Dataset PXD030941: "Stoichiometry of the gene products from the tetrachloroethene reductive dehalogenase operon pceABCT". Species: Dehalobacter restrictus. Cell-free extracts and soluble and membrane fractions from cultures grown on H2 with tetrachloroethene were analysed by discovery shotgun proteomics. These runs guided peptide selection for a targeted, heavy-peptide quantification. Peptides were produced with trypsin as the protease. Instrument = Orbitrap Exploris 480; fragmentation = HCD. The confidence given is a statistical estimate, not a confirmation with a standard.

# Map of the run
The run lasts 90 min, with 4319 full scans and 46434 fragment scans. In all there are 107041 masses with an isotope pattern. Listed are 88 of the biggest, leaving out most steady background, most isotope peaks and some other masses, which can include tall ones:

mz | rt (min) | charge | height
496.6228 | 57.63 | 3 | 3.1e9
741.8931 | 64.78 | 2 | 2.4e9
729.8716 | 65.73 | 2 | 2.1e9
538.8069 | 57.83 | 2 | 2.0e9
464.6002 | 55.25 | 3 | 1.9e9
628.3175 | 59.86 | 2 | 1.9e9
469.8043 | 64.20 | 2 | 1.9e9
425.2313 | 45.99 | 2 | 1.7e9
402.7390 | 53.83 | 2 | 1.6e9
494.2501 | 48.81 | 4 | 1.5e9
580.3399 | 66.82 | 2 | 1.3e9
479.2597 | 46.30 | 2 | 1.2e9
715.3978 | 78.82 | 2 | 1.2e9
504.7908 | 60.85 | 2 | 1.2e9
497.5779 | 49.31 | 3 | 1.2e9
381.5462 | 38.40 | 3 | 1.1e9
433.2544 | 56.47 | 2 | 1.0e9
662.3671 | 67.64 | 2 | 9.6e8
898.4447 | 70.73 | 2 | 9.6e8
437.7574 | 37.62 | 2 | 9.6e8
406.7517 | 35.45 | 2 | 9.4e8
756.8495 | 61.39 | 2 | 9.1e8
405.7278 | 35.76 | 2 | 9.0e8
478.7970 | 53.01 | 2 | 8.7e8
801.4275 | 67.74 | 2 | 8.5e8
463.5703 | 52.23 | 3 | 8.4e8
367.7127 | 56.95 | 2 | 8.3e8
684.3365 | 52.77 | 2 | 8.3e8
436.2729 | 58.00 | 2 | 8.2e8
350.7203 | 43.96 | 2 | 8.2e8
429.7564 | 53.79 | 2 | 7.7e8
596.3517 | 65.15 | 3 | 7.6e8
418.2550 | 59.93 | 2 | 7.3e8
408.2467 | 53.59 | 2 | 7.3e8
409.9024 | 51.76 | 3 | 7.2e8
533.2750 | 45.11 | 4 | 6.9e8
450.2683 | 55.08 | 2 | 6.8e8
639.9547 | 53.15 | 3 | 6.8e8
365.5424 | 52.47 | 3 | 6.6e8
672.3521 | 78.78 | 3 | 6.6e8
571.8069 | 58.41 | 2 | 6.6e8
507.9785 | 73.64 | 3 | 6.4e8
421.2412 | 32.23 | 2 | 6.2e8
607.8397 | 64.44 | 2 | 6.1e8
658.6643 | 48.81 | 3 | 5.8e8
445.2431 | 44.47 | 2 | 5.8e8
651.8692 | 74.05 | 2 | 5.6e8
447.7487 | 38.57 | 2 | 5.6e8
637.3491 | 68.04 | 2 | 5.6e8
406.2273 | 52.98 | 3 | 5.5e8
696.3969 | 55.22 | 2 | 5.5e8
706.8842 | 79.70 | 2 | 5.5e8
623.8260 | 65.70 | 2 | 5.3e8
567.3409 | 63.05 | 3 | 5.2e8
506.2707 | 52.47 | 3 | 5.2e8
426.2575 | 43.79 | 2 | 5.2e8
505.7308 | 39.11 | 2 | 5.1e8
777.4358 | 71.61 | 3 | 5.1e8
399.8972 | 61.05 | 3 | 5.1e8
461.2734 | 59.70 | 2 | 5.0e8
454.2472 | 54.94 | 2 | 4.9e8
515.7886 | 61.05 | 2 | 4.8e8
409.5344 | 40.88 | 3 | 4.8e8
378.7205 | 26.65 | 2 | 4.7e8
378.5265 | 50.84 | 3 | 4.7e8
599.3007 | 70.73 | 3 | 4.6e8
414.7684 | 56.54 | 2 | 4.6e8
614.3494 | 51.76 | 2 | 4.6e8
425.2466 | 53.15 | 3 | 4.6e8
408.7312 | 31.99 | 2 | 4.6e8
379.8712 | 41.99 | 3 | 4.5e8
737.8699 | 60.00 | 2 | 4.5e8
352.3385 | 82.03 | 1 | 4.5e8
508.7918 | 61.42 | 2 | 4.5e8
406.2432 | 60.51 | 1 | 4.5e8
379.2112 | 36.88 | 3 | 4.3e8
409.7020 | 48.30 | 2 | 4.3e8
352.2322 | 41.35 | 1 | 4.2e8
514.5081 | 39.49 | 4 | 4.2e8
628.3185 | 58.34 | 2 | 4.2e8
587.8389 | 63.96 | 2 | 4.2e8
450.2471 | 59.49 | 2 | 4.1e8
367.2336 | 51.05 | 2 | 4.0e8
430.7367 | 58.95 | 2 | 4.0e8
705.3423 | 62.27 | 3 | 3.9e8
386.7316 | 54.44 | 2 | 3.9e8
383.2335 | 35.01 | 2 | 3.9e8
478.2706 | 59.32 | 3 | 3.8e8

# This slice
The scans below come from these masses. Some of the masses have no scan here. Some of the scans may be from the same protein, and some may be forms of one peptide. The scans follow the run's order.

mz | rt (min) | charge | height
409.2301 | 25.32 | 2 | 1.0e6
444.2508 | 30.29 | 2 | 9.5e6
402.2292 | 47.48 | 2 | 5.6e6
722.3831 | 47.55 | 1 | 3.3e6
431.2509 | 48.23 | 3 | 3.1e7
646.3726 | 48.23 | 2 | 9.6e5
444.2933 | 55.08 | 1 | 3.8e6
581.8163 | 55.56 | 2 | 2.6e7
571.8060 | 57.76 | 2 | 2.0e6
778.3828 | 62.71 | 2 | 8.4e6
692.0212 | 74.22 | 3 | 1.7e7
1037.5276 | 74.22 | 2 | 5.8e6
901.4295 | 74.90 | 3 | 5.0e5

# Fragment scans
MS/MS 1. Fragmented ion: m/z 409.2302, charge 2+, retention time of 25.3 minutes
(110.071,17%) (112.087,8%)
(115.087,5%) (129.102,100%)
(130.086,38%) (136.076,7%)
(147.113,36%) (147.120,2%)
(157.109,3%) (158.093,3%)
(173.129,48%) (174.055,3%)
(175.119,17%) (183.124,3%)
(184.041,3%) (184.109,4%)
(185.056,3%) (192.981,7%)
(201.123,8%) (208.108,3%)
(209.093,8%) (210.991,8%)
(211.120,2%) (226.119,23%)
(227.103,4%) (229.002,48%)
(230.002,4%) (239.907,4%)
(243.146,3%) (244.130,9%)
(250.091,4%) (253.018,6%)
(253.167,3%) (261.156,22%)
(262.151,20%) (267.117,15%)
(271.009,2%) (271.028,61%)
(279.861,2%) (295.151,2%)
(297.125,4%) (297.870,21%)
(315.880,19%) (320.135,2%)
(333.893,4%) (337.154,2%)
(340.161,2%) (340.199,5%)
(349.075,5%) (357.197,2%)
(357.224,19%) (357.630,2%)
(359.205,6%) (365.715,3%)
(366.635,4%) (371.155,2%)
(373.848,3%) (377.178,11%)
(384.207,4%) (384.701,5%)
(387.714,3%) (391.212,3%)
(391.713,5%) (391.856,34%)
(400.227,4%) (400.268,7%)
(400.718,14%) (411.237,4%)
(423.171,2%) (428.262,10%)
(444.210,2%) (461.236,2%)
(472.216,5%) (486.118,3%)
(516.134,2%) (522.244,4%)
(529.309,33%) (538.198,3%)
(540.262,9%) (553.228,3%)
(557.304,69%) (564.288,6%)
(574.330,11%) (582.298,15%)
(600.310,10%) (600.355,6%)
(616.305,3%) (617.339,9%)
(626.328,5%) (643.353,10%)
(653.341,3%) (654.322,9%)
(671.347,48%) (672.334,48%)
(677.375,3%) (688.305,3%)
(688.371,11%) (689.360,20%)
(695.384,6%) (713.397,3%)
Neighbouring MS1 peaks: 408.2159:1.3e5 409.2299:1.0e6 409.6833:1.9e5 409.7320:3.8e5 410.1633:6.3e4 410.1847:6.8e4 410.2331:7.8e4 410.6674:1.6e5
Putative peptide: SLRAENK (confidence 99%)
Source protein: Uncharacterized protein (GQ588_03960, A0A857DF02)
Annotated peaks: {"imm(R-NH3)": 112.087, "y1-H2O": 129.102, "y1-NH3": 130.086, "y1": 147.113, "a2": 173.129, "b2": 201.123, "y2-H2O": 243.146, "y2-NH3": 244.130, "y2": 261.156, "b3-NH3": 340.199, "y6-NH3²⁺": 357.197, "b3": 357.224, "y6²⁺": 365.715, "precursor-H2O²⁺": 400.227, "a4": 400.268, "precursor-NH3²⁺": 400.718, "b4-NH3": 411.237, "b4": 428.262, "y4-NH3": 444.210, "y4": 461.236, "a5": 529.309, "b5": 557.304, "y5-NH3": 600.310, "y5": 617.339, "a6": 643.353, "b6-H2O": 653.341, "b6-NH3": 654.322, "b6": 671.347, "y6-NH3": 713.397}

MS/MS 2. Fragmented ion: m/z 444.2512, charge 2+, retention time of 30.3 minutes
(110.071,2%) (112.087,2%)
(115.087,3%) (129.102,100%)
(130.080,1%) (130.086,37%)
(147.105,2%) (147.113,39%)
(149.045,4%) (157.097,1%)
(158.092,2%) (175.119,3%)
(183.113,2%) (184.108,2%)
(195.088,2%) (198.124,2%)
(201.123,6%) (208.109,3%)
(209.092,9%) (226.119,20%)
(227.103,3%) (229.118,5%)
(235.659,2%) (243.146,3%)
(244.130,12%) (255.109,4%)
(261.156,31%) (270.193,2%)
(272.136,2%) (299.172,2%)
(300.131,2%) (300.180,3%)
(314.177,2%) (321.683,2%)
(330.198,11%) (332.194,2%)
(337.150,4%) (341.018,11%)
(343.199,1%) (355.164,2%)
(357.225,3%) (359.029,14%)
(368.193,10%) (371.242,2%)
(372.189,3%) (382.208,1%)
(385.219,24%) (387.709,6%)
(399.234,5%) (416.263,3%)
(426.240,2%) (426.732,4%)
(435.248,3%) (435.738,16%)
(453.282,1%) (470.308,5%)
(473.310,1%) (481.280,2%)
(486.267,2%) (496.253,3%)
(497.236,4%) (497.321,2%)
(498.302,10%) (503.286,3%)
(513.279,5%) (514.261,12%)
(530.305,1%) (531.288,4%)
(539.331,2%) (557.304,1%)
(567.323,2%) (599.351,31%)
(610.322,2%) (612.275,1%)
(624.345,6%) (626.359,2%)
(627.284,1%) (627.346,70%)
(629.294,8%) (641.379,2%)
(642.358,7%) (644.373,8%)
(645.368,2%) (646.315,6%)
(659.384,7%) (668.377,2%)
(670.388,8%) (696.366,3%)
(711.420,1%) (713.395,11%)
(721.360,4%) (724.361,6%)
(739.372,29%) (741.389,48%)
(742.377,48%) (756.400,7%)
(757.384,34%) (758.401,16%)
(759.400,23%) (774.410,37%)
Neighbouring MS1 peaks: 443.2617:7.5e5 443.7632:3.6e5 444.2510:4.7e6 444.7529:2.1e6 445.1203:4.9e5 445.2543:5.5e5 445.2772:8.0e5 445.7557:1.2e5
Putative peptide: IDRLENK (confidence 90%); else LDRIENK (confidence 5%)
Mass alone cannot separate the I and L versions.
Source protein: Uncharacterized protein (GQ588_03960, A0A857DF02)
Annotated peaks for the leading candidate: {"imm(R-NH3)": 112.087, "y1-H2O": 129.102, "y1-NH3": 130.086, "y1": 147.113, "a2": 201.123, "b2": 229.118, "y2-H2O": 243.146, "y2-NH3": 244.130, "y2": 261.156, "internal-RL": 270.193, "internal-DR": 272.136, "b5²⁺": 314.177, "y5-NH3²⁺": 321.683, "y5²⁺": 330.198, "a3": 357.225, "b3-NH3": 368.193, "y3-H2O": 372.189, "b3": 385.219, "y6²⁺": 387.709, "internal-RLE": 399.234, "precursor-H2O²⁺": 435.248, "precursor-NH3²⁺": 435.738, "a4": 470.308, "b4-NH3": 481.280, "b4": 498.302, "y4": 503.286, "internal-RLEN": 513.279, "internal-DRLE": 514.261, "a5": 599.351, "b5-NH3": 610.322, "b5": 627.346, "y5-H2O": 641.379, "y5-NH3": 642.358, "y5": 659.384, "a6": 713.395, "b6-NH3": 724.361, "b6": 741.389, "y6-H2O": 756.400, "y6-NH3": 757.384, "y6": 774.410}

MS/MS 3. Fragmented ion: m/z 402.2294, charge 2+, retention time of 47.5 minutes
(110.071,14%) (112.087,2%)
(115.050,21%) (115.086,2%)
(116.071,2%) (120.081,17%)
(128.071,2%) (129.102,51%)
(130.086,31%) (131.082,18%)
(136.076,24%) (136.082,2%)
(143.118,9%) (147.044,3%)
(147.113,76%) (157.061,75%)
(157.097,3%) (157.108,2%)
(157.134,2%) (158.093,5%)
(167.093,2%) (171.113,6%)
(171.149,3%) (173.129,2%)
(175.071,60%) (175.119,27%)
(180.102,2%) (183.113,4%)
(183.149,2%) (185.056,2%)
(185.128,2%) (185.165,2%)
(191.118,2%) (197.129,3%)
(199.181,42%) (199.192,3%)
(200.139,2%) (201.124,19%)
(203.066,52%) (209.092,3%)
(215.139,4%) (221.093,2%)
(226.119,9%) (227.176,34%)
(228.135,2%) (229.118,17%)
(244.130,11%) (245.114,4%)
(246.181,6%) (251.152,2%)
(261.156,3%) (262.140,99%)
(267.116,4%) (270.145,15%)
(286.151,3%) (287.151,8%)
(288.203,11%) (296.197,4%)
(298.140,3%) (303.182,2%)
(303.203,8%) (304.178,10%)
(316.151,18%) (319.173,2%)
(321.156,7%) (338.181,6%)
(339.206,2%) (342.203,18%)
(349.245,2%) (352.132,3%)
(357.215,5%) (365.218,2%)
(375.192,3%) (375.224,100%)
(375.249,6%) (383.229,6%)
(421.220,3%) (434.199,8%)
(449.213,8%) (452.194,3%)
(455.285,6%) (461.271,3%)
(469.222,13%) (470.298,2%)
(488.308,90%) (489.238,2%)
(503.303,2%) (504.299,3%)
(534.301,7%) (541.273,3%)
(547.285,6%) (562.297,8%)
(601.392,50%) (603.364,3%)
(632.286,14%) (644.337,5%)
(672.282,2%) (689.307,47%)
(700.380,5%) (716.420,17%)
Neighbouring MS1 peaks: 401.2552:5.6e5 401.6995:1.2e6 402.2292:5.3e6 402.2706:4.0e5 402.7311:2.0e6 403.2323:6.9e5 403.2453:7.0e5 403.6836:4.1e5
Putative peptide: SDIILDK (confidence 98%)
Source protein: Uncharacterized protein (GQ588_03960, A0A857DF02)
Annotated peaks: {"y1-H2O": 129.102, "y1-NH3": 130.086, "y1": 147.113, "a2": 175.071, "b2-H2O": 185.056, "internal-II-CO": 199.181, "internal-DI-CO": 201.124, "b2": 203.066, "internal-II": 227.176, "internal-DI": 229.118, "y2-H2O": 244.130, "y2-NH3": 245.114, "y2": 262.140, "b3-H2O": 298.140, "b3": 316.151, "internal-DII": 342.203, "y3-H2O": 357.215, "y3": 375.224, "internal-DIIL": 455.285, "y4-H2O": 470.298, "y4": 488.308, "y5": 601.392, "y6": 716.420}

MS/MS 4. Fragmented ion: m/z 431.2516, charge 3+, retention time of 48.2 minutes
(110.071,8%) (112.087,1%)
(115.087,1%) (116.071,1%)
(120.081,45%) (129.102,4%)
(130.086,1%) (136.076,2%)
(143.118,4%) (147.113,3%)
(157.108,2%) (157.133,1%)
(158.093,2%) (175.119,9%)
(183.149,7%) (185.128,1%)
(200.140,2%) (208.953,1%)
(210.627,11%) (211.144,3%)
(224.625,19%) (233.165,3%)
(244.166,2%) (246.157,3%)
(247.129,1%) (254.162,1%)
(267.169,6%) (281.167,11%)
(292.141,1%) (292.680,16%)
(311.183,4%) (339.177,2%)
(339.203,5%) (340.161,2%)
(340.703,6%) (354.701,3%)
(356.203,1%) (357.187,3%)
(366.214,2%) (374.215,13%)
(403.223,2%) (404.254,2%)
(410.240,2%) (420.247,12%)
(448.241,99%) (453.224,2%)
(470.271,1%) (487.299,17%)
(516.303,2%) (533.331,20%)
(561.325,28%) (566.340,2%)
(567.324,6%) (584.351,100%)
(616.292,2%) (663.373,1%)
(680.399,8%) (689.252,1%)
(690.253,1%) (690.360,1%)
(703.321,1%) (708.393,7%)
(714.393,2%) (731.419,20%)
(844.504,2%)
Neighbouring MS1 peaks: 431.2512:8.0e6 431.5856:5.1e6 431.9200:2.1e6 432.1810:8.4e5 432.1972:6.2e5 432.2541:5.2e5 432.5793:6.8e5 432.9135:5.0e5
Putative peptide: RPGHIFPLQAR (confidence 99%)
Source protein: Riboflavin biosynthesis protein RibBA (ribBA, A0A857DHS9)
Annotated peaks: {"imm(H)": 110.071, "imm(R-NH3)": 112.087, "imm(F)": 120.081, "y1-H2O": 157.108, "y1-NH3": 158.093, "y1": 175.119, "internal-PL-CO": 183.149, "internal-PL": 211.144, "b4²⁺": 224.625, "y2": 246.157, "b2": 254.162, "b5²⁺": 281.167, "internal-PGH": 292.141, "y5²⁺": 292.680, "b3": 311.183, "internal-PLQ": 339.203, "b6²⁺": 354.701, "y3-H2O": 356.203, "y3-NH3": 357.187, "y6²⁺": 366.214, "y3": 374.215, "b7²⁺": 403.223, "internal-PLQA": 410.240, "a4": 420.247, "b4": 448.241, "y4-NH3": 470.271, "y4": 487.299, "a5": 533.331, "b5": 561.325, "y5-NH3": 567.324, "y5": 584.351, "a6": 680.399, "b6": 708.393, "y6-NH3": 714.393, "y6": 731.419, "y7": 844.504}

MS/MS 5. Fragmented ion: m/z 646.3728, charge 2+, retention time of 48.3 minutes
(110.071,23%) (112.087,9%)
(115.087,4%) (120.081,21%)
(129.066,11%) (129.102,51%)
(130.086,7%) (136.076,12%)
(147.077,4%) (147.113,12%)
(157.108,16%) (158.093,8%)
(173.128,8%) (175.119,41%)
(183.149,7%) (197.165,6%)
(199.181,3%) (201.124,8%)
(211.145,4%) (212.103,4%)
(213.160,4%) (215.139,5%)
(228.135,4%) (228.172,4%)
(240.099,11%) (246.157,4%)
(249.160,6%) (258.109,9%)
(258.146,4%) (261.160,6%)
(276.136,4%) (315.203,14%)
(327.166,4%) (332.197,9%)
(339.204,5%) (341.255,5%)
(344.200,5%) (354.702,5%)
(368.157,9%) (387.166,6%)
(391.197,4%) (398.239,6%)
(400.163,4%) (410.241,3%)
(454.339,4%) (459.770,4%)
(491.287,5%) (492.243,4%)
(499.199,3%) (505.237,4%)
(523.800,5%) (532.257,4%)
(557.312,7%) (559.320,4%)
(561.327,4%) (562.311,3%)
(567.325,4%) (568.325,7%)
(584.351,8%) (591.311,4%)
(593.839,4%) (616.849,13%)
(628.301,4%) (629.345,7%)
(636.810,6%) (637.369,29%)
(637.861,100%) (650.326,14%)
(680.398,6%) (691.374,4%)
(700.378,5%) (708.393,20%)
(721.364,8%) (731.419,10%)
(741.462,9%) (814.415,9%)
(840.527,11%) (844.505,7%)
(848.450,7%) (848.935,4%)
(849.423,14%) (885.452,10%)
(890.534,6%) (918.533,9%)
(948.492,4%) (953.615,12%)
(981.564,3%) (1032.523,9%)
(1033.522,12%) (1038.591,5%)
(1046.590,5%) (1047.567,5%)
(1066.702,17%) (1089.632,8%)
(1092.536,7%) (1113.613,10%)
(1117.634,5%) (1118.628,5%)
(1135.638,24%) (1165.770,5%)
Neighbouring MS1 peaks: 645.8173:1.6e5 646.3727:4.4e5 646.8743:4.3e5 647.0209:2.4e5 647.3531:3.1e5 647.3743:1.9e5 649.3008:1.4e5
Same neutral mass as scan 4, in a different charge state and at about the same time. The peaks in common include that scan's b5, b6, b6²⁺, y1, y2, y5, y6 and y7.
Putative peptide: RPGHIFPLQAR (confidence 99%)
Source protein: Riboflavin biosynthesis protein RibBA (ribBA, A0A857DHS9)
Annotated peaks: {"imm(H)": 110.071, "imm(R-NH3)": 112.087, "imm(F)": 120.081, "y1-H2O": 157.108, "y1-NH3": 158.093, "y1": 175.119, "y2": 246.157, "internal-PLQ": 339.204, "b6²⁺": 354.702, "internal-PLQA": 410.241, "b8²⁺": 459.770, "y8²⁺": 491.287, "b9²⁺": 523.800, "b10²⁺": 559.320, "b5": 561.327, "y5-NH3": 567.325, "y10²⁺": 568.325, "y5": 584.351, "precursor-H2O²⁺": 637.369, "precursor-NH3²⁺": 637.861, "a6": 680.398, "b6-NH3": 691.374, "b6": 708.393, "y6": 731.419, "y7": 844.505, "a8": 890.534, "b8": 918.533, "y8": 981.564, "y9": 1038.591, "b9": 1046.590, "a10": 1089.632, "b10": 1117.634, "y10-NH3": 1118.628, "y10": 1135.638}

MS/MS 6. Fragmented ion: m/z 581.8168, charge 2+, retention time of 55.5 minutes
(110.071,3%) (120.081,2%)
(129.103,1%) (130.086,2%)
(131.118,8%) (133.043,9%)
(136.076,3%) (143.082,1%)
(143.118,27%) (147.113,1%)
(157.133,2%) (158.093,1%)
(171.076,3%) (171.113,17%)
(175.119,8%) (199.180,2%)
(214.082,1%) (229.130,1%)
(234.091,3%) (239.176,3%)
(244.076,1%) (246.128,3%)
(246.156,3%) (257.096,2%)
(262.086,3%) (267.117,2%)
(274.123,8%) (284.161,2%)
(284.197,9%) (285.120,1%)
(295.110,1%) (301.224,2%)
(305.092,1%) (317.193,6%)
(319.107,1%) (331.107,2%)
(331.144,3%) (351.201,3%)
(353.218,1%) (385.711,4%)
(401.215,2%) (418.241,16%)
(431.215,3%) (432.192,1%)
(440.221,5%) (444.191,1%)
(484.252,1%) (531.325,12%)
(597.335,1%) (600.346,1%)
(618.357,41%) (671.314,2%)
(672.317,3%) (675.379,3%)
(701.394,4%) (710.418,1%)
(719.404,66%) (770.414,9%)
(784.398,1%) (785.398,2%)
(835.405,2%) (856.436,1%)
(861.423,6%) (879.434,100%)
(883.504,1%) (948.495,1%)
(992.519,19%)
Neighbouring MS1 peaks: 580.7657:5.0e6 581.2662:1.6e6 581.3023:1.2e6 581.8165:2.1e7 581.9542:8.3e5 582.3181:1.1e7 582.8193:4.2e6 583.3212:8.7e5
Putative peptide: GLIC[+57.0215]TSLTAAR (confidence 99%)
Source protein: Riboflavin biosynthesis protein RibBA (ribBA, A0A857DHS9)
Annotated peaks: {"imm(C(cam))": 133.043, "internal-AA": 143.082, "a2": 143.118, "y1-NH3": 158.093, "b2": 171.113, "y1": 175.119, "y2-NH3": 229.130, "internal-C[+57.0215]T-CO": 234.091, "internal-C[+57.0215]T-H2O": 244.076, "internal-IC[+57.0215]-CO": 246.128, "y2": 246.156, "internal-C[+57.0215]T": 262.086, "internal-IC[+57.0215]": 274.123, "b3": 284.197, "y3": 317.193, "y7-H2O²⁺": 351.201, "y4-NH3": 401.215, "y4": 418.241, "y8-H2O²⁺": 431.215, "y8²⁺": 440.221, "y5": 531.325, "y6-H2O": 600.346, "y6": 618.357, "y7-H2O": 701.394, "y7": 719.404, "y8-H2O": 861.423, "y8": 879.434, "y9": 992.519}

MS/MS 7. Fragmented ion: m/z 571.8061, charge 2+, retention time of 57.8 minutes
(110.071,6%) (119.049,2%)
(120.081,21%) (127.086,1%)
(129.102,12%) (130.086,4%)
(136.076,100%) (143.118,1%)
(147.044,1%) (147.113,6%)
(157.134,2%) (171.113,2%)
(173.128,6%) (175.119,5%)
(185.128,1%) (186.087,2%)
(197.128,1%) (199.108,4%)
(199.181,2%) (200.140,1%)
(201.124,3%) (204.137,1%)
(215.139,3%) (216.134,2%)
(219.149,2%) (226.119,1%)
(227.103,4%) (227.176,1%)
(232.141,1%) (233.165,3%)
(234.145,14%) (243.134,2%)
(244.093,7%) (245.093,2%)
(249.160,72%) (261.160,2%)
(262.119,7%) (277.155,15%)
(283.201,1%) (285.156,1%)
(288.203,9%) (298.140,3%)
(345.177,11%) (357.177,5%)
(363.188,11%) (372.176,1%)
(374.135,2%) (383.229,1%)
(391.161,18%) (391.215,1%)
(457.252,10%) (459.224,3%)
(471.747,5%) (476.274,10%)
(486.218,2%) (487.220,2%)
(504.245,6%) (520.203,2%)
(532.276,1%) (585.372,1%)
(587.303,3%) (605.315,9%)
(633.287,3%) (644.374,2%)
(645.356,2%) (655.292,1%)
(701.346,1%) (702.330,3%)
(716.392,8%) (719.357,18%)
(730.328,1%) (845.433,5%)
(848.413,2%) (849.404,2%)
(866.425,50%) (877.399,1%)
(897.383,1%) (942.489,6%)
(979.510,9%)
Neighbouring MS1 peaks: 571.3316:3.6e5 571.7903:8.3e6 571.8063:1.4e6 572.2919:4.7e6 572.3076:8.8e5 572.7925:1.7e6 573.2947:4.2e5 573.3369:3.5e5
Putative peptide: SIPEAIEDIR (confidence 90%)
Source protein: Riboflavin biosynthesis protein RibBA (ribBA, A0A857DHS9)
Annotated peaks: {"a2": 173.128, "y1": 175.119, "b2": 201.124, "y2": 288.203, "y8²⁺": 471.747, "y4": 532.276, "y5": 645.356, "y6": 716.392, "y7": 845.433, "y8": 942.489}

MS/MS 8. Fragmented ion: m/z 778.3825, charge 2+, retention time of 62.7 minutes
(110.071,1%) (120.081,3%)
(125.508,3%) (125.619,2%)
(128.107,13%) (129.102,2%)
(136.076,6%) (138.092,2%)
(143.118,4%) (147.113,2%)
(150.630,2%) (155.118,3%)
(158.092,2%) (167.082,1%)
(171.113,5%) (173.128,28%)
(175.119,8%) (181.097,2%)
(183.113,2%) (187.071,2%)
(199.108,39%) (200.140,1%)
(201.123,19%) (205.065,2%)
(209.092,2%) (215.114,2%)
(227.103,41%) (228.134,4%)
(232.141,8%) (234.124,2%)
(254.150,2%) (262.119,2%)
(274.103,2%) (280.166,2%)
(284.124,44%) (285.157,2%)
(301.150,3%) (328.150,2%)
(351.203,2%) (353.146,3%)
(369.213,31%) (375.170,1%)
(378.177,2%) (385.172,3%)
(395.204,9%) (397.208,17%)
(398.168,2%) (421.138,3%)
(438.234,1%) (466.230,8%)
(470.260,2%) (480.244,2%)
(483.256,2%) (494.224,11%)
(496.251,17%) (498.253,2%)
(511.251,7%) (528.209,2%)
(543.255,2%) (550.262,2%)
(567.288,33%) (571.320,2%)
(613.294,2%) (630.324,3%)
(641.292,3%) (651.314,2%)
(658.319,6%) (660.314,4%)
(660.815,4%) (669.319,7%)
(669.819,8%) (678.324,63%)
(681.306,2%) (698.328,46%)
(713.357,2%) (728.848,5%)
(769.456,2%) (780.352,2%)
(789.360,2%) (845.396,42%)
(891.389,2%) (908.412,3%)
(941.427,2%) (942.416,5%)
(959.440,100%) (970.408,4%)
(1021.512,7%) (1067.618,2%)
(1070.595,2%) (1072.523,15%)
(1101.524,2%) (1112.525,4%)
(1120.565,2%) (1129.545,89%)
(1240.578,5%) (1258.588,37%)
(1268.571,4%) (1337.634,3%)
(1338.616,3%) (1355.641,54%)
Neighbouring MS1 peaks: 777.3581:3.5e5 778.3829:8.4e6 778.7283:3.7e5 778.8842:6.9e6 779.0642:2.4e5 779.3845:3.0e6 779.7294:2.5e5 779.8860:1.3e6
Putative peptide: VTPDAINFMATYGR (confidence 95%)
Source protein: Riboflavin biosynthesis protein RibBA (ribBA, A0A857DHS9)
Annotated peaks: {"imm(F)": 120.081, "imm(Y)": 136.076, "y1-NH3": 158.092, "internal-TP-CO": 171.113, "a2": 173.128, "y1": 175.119, "internal-TP-H2O": 181.097, "b2-H2O": 183.113, "internal-DA": 187.071, "internal-TP": 199.108, "internal-IN-CO": 200.140, "b2": 201.123, "y2-NH3": 215.114, "internal-IN": 228.134, "y2": 232.141, "internal-NF-CO": 234.124, "internal-NF": 262.119, "b3-H2O": 280.166, "internal-PDA": 284.124, "y3-NH3": 378.177, "internal-TPDA": 385.172, "y3": 395.204, "internal-PDAI": 397.208, "b5-H2O": 466.230, "y4": 496.251, "internal-PDAIN": 511.251, "y5-NH3": 550.262, "y5": 567.288, "internal-PDAINF": 658.319, "y12-H2O²⁺": 669.319, "y12-H2O²⁺ M+1": 669.819, "y12²⁺": 678.324, "y6-NH3": 681.306, "y6": 698.328, "y13²⁺": 728.848, "y7": 845.396, "y8-H2O": 941.427, "y8-NH3": 942.416, "y8": 959.440, "y9": 1072.523, "y11-H2O": 1240.578, "y11": 1258.588, "y12-H2O": 1337.634, "y12-NH3": 1338.616, "y12": 1355.641}
Likely co-fragmented peptide: VM[+15.9949]QVIEEAGGAIVLQESC[+57.0215]SGIK, 3+, precursor 778.73. Ions: y1 147.113, b3 375.170, y6 651.314, y7 780.352, y8 908.412, b11 1101.524, y10 1120.565

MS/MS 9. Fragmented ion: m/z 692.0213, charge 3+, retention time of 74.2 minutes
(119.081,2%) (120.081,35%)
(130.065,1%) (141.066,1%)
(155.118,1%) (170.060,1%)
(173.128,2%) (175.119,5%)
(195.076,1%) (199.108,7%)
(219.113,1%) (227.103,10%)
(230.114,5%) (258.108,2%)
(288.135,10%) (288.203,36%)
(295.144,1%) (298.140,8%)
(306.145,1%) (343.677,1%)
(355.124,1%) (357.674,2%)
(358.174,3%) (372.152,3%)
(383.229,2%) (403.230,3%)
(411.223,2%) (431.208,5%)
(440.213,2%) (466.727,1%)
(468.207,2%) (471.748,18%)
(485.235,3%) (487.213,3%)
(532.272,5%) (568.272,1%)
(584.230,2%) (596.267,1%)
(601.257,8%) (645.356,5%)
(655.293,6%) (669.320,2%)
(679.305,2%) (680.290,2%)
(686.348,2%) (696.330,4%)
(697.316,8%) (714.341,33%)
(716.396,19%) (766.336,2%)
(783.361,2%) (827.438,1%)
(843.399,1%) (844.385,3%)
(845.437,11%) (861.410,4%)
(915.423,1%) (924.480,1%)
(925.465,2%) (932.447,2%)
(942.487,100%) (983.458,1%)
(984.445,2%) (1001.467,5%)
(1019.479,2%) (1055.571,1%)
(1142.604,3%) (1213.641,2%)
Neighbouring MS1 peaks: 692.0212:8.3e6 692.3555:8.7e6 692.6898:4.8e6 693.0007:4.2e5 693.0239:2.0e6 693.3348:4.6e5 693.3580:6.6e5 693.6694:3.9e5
Relative to scan 7, the neutral mass is about 931.44 Da heavier. The peaks in common include that scan's y1, y2, y4, y5, y6, y7, y8 and y8²⁺.
Putative peptide: TQQENIFASIPEAIEDIR (confidence 99%)
Source protein: Riboflavin biosynthesis protein RibBA (ribBA, A0A857DHS9)
Annotated peaks: {"imm(F)": 120.081, "y1": 175.119, "internal-PE-CO": 199.108, "internal-FA": 219.113, "internal-PE": 227.103, "b2": 230.114, "internal-QE": 258.108, "internal-FAS-H2O": 288.135, "y2": 288.203, "internal-PEA": 298.140, "internal-FAS": 306.145, "b3": 358.174, "internal-QEN": 372.152, "y3": 403.230, "internal-IPEA": 411.223, "y8²⁺": 471.748, "internal-QENI": 485.235, "b4": 487.213, "y4": 532.272, "b5-NH3": 584.230, "b5": 601.257, "y5": 645.356, "internal-PEAIED": 655.293, "precursor-NH3³⁺": 686.348, "b6-H2O": 696.330, "b6-NH3": 697.316, "b6": 714.341, "y6": 716.396, "b7-H2O": 843.399, "b7-NH3": 844.385, "y7": 845.437, "b7": 861.410, "b8-NH3": 915.423, "y8-H2O": 924.480, "y8-NH3": 925.465, "b8": 932.447, "y8": 942.487, "b9-H2O": 1001.467, "b9": 1019.479, "y9": 1055.571, "y10": 1142.604, "y11": 1213.641}

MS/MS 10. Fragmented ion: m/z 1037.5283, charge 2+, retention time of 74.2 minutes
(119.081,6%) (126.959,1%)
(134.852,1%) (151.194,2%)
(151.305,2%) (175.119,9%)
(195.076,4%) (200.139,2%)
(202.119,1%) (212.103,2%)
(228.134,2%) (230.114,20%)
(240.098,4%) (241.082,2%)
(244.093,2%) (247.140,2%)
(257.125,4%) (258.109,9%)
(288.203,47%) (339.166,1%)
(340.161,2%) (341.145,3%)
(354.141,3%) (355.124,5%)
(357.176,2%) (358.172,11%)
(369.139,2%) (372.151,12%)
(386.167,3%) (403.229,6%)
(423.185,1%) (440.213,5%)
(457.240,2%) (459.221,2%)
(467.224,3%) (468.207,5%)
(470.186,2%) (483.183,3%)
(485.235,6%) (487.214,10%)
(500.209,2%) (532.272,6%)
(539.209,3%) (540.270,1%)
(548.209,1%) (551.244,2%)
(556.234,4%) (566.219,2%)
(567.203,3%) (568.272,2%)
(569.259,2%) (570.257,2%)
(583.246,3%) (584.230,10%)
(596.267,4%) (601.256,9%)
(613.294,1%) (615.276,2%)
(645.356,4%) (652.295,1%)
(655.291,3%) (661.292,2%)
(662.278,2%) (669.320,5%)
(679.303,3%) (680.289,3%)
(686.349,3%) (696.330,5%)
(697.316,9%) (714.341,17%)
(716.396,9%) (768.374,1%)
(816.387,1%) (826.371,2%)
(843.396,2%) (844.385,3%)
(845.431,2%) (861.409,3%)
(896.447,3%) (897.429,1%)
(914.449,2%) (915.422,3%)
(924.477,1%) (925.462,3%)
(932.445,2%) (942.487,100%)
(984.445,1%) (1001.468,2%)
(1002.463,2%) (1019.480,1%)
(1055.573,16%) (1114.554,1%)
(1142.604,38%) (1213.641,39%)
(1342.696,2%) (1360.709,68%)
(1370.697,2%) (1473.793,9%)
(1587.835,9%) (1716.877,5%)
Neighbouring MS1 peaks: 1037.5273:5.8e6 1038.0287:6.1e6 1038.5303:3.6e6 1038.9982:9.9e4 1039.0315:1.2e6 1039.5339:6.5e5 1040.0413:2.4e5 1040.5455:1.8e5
Same neutral mass as scan 9, in a different charge state and at about the same time. The peaks in common include scan 9's y4, y5, y6, y7, y8, y9, y10 and y11.
Putative peptide: TQQENIFASIPEAIEDIR (confidence 99%)
Source protein: Riboflavin biosynthesis protein RibBA (ribBA, A0A857DHS9)
Annotated peaks: {"y1": 175.119, "internal-NI-CO": 200.139, "a2": 202.119, "b2-H2O": 212.103, "internal-NI": 228.134, "b2": 230.114, "internal-QE-H2O": 240.098, "internal-EN": 244.093, "internal-QQ": 257.125, "internal-QE": 258.109, "y2": 288.203, "internal-ENI-H2O": 339.166, "b3-H2O": 340.161, "b3-NH3": 341.145, "internal-QEN-H2O": 354.141, "internal-ENI": 357.176, "b3": 358.172, "internal-QEN": 372.151, "internal-QQE": 386.167, "y3": 403.229, "a4": 459.221, "b4-NH3": 470.186, "internal-QENI": 485.235, "b4": 487.214, "internal-QQEN": 500.209, "y4": 532.272, "b5-H2O": 583.246, "b5-NH3": 584.230, "b5": 601.256, "y5": 645.356, "internal-PEAIED": 655.291, "a6": 686.349, "b6-H2O": 696.330, "b6-NH3": 697.316, "b6": 714.341, "y6": 716.396, "b7-H2O": 843.396, "b7-NH3": 844.385, "y7": 845.431, "b7": 861.409, "b8-NH3": 915.422, "y8-H2O": 924.477, "y8-NH3": 925.462, "b8": 932.445, "y8": 942.487, "b9-H2O": 1001.468, "b9-H2O M+1": 1002.463, "b9": 1019.480, "y9": 1055.573, "b10-H2O": 1114.554, "y10": 1142.604, "y11": 1213.641, "y12-H2O": 1342.696, "y12": 1360.709, "y13": 1473.793, "y14": 1587.835, "y15": 1716.877}

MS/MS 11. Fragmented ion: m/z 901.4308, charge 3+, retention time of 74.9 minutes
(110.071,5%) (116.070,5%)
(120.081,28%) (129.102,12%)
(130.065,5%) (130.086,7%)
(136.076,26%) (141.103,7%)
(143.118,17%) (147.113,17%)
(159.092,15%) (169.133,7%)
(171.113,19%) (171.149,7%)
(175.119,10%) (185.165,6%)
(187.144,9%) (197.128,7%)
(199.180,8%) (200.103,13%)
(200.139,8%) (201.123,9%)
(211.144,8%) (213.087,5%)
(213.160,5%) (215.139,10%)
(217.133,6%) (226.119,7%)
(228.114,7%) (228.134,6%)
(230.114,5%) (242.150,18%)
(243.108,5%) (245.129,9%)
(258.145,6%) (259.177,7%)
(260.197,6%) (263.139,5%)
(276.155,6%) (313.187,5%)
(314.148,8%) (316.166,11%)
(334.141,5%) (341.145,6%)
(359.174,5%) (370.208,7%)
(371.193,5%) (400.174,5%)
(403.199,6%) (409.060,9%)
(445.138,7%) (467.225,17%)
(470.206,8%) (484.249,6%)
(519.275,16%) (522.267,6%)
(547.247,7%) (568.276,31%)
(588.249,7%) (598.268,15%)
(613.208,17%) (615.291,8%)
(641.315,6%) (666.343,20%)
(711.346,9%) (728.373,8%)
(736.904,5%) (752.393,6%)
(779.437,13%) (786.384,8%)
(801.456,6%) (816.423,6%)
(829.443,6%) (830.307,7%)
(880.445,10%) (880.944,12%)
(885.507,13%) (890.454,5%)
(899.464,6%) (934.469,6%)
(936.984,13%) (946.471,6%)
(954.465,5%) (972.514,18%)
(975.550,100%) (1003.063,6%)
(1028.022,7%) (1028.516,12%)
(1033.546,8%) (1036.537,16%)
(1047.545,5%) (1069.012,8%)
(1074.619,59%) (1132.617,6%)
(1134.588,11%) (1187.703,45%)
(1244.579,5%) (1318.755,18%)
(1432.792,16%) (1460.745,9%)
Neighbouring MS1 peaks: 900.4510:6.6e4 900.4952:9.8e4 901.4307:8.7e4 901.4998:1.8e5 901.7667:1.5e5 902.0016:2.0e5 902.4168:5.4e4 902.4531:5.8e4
Putative peptide: [-17.0265]-QDMSWQAIQEIRDDLTENSAQIK (confidence 90%)
Source protein: Uncharacterized protein (GQ588_03960, A0A857DF02)
Annotated peaks: {"y1-H2O": 129.102, "y1-NH3": 130.086, "y1": 147.113, "imm(W)": 159.092, "y2": 260.197, "b4": 445.138, "b5-H2O": 613.208, "y14²⁺": 816.423, "b7": 830.307, "y15²⁺": 880.445, "y15²⁺ M+1": 880.944, "y8": 890.454, "y16²⁺": 936.984, "y17²⁺": 972.514, "y18-NH3²⁺": 1028.022, "y18-NH3²⁺ M+1": 1028.516, "y18²⁺": 1036.537}
Likely co-fragmented peptide: GLAQNMIVPVLFGSVEK, 2+, precursor 901.50. Ions: b2 171.113, b3 242.150, y2 276.155, b4 370.208, b5 484.249, y5 519.275, b6 615.291, y6 666.343, b7 728.373, y9 975.550, y10 1074.619, y11 1187.703, y13 1432.792

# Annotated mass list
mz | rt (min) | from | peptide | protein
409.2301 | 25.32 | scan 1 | SLRAENK | Uncharacterized protein (A0A857DF02)
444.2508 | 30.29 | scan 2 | IDRLENK | Uncharacterized protein (A0A857DF02)
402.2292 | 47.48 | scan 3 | SDIILDK | Uncharacterized protein (A0A857DF02)
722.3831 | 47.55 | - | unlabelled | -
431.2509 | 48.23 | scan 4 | RPGHIFPLQAR | ribBA
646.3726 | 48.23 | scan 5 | RPGHIFPLQAR | ribBA
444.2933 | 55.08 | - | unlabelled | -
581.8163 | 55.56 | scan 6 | GLIC[+57.0215]TSLTAAR | ribBA
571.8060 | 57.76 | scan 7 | SIPEAIEDIR | ribBA
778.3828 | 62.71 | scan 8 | VTPDAINFMATYGR | ribBA
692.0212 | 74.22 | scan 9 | TQQENIFASIPEAIEDIR | ribBA
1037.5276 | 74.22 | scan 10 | TQQENIFASIPEAIEDIR | ribBA
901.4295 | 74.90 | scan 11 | [-17.0265]-QDMSWQAIQEIRDDLTENSAQIK | Uncharacterized protein (A0A857DF02)

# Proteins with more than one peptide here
- Scans 1, 2, 3 and 11: 4 peptides of Uncharacterized protein (GQ588_03960, A0A857DF02). These scans cover residues 4-10, 17-23, 29-35 and 50-72 of its 81 residues.
- Scans 4, 5, 6, 7, 8, 9 and 10: 5 peptides of Riboflavin biosynthesis protein RibBA (ribBA, A0A857DHS9). These scans cover residues 2-19, 45-69 and 127-137 of its 405 residues.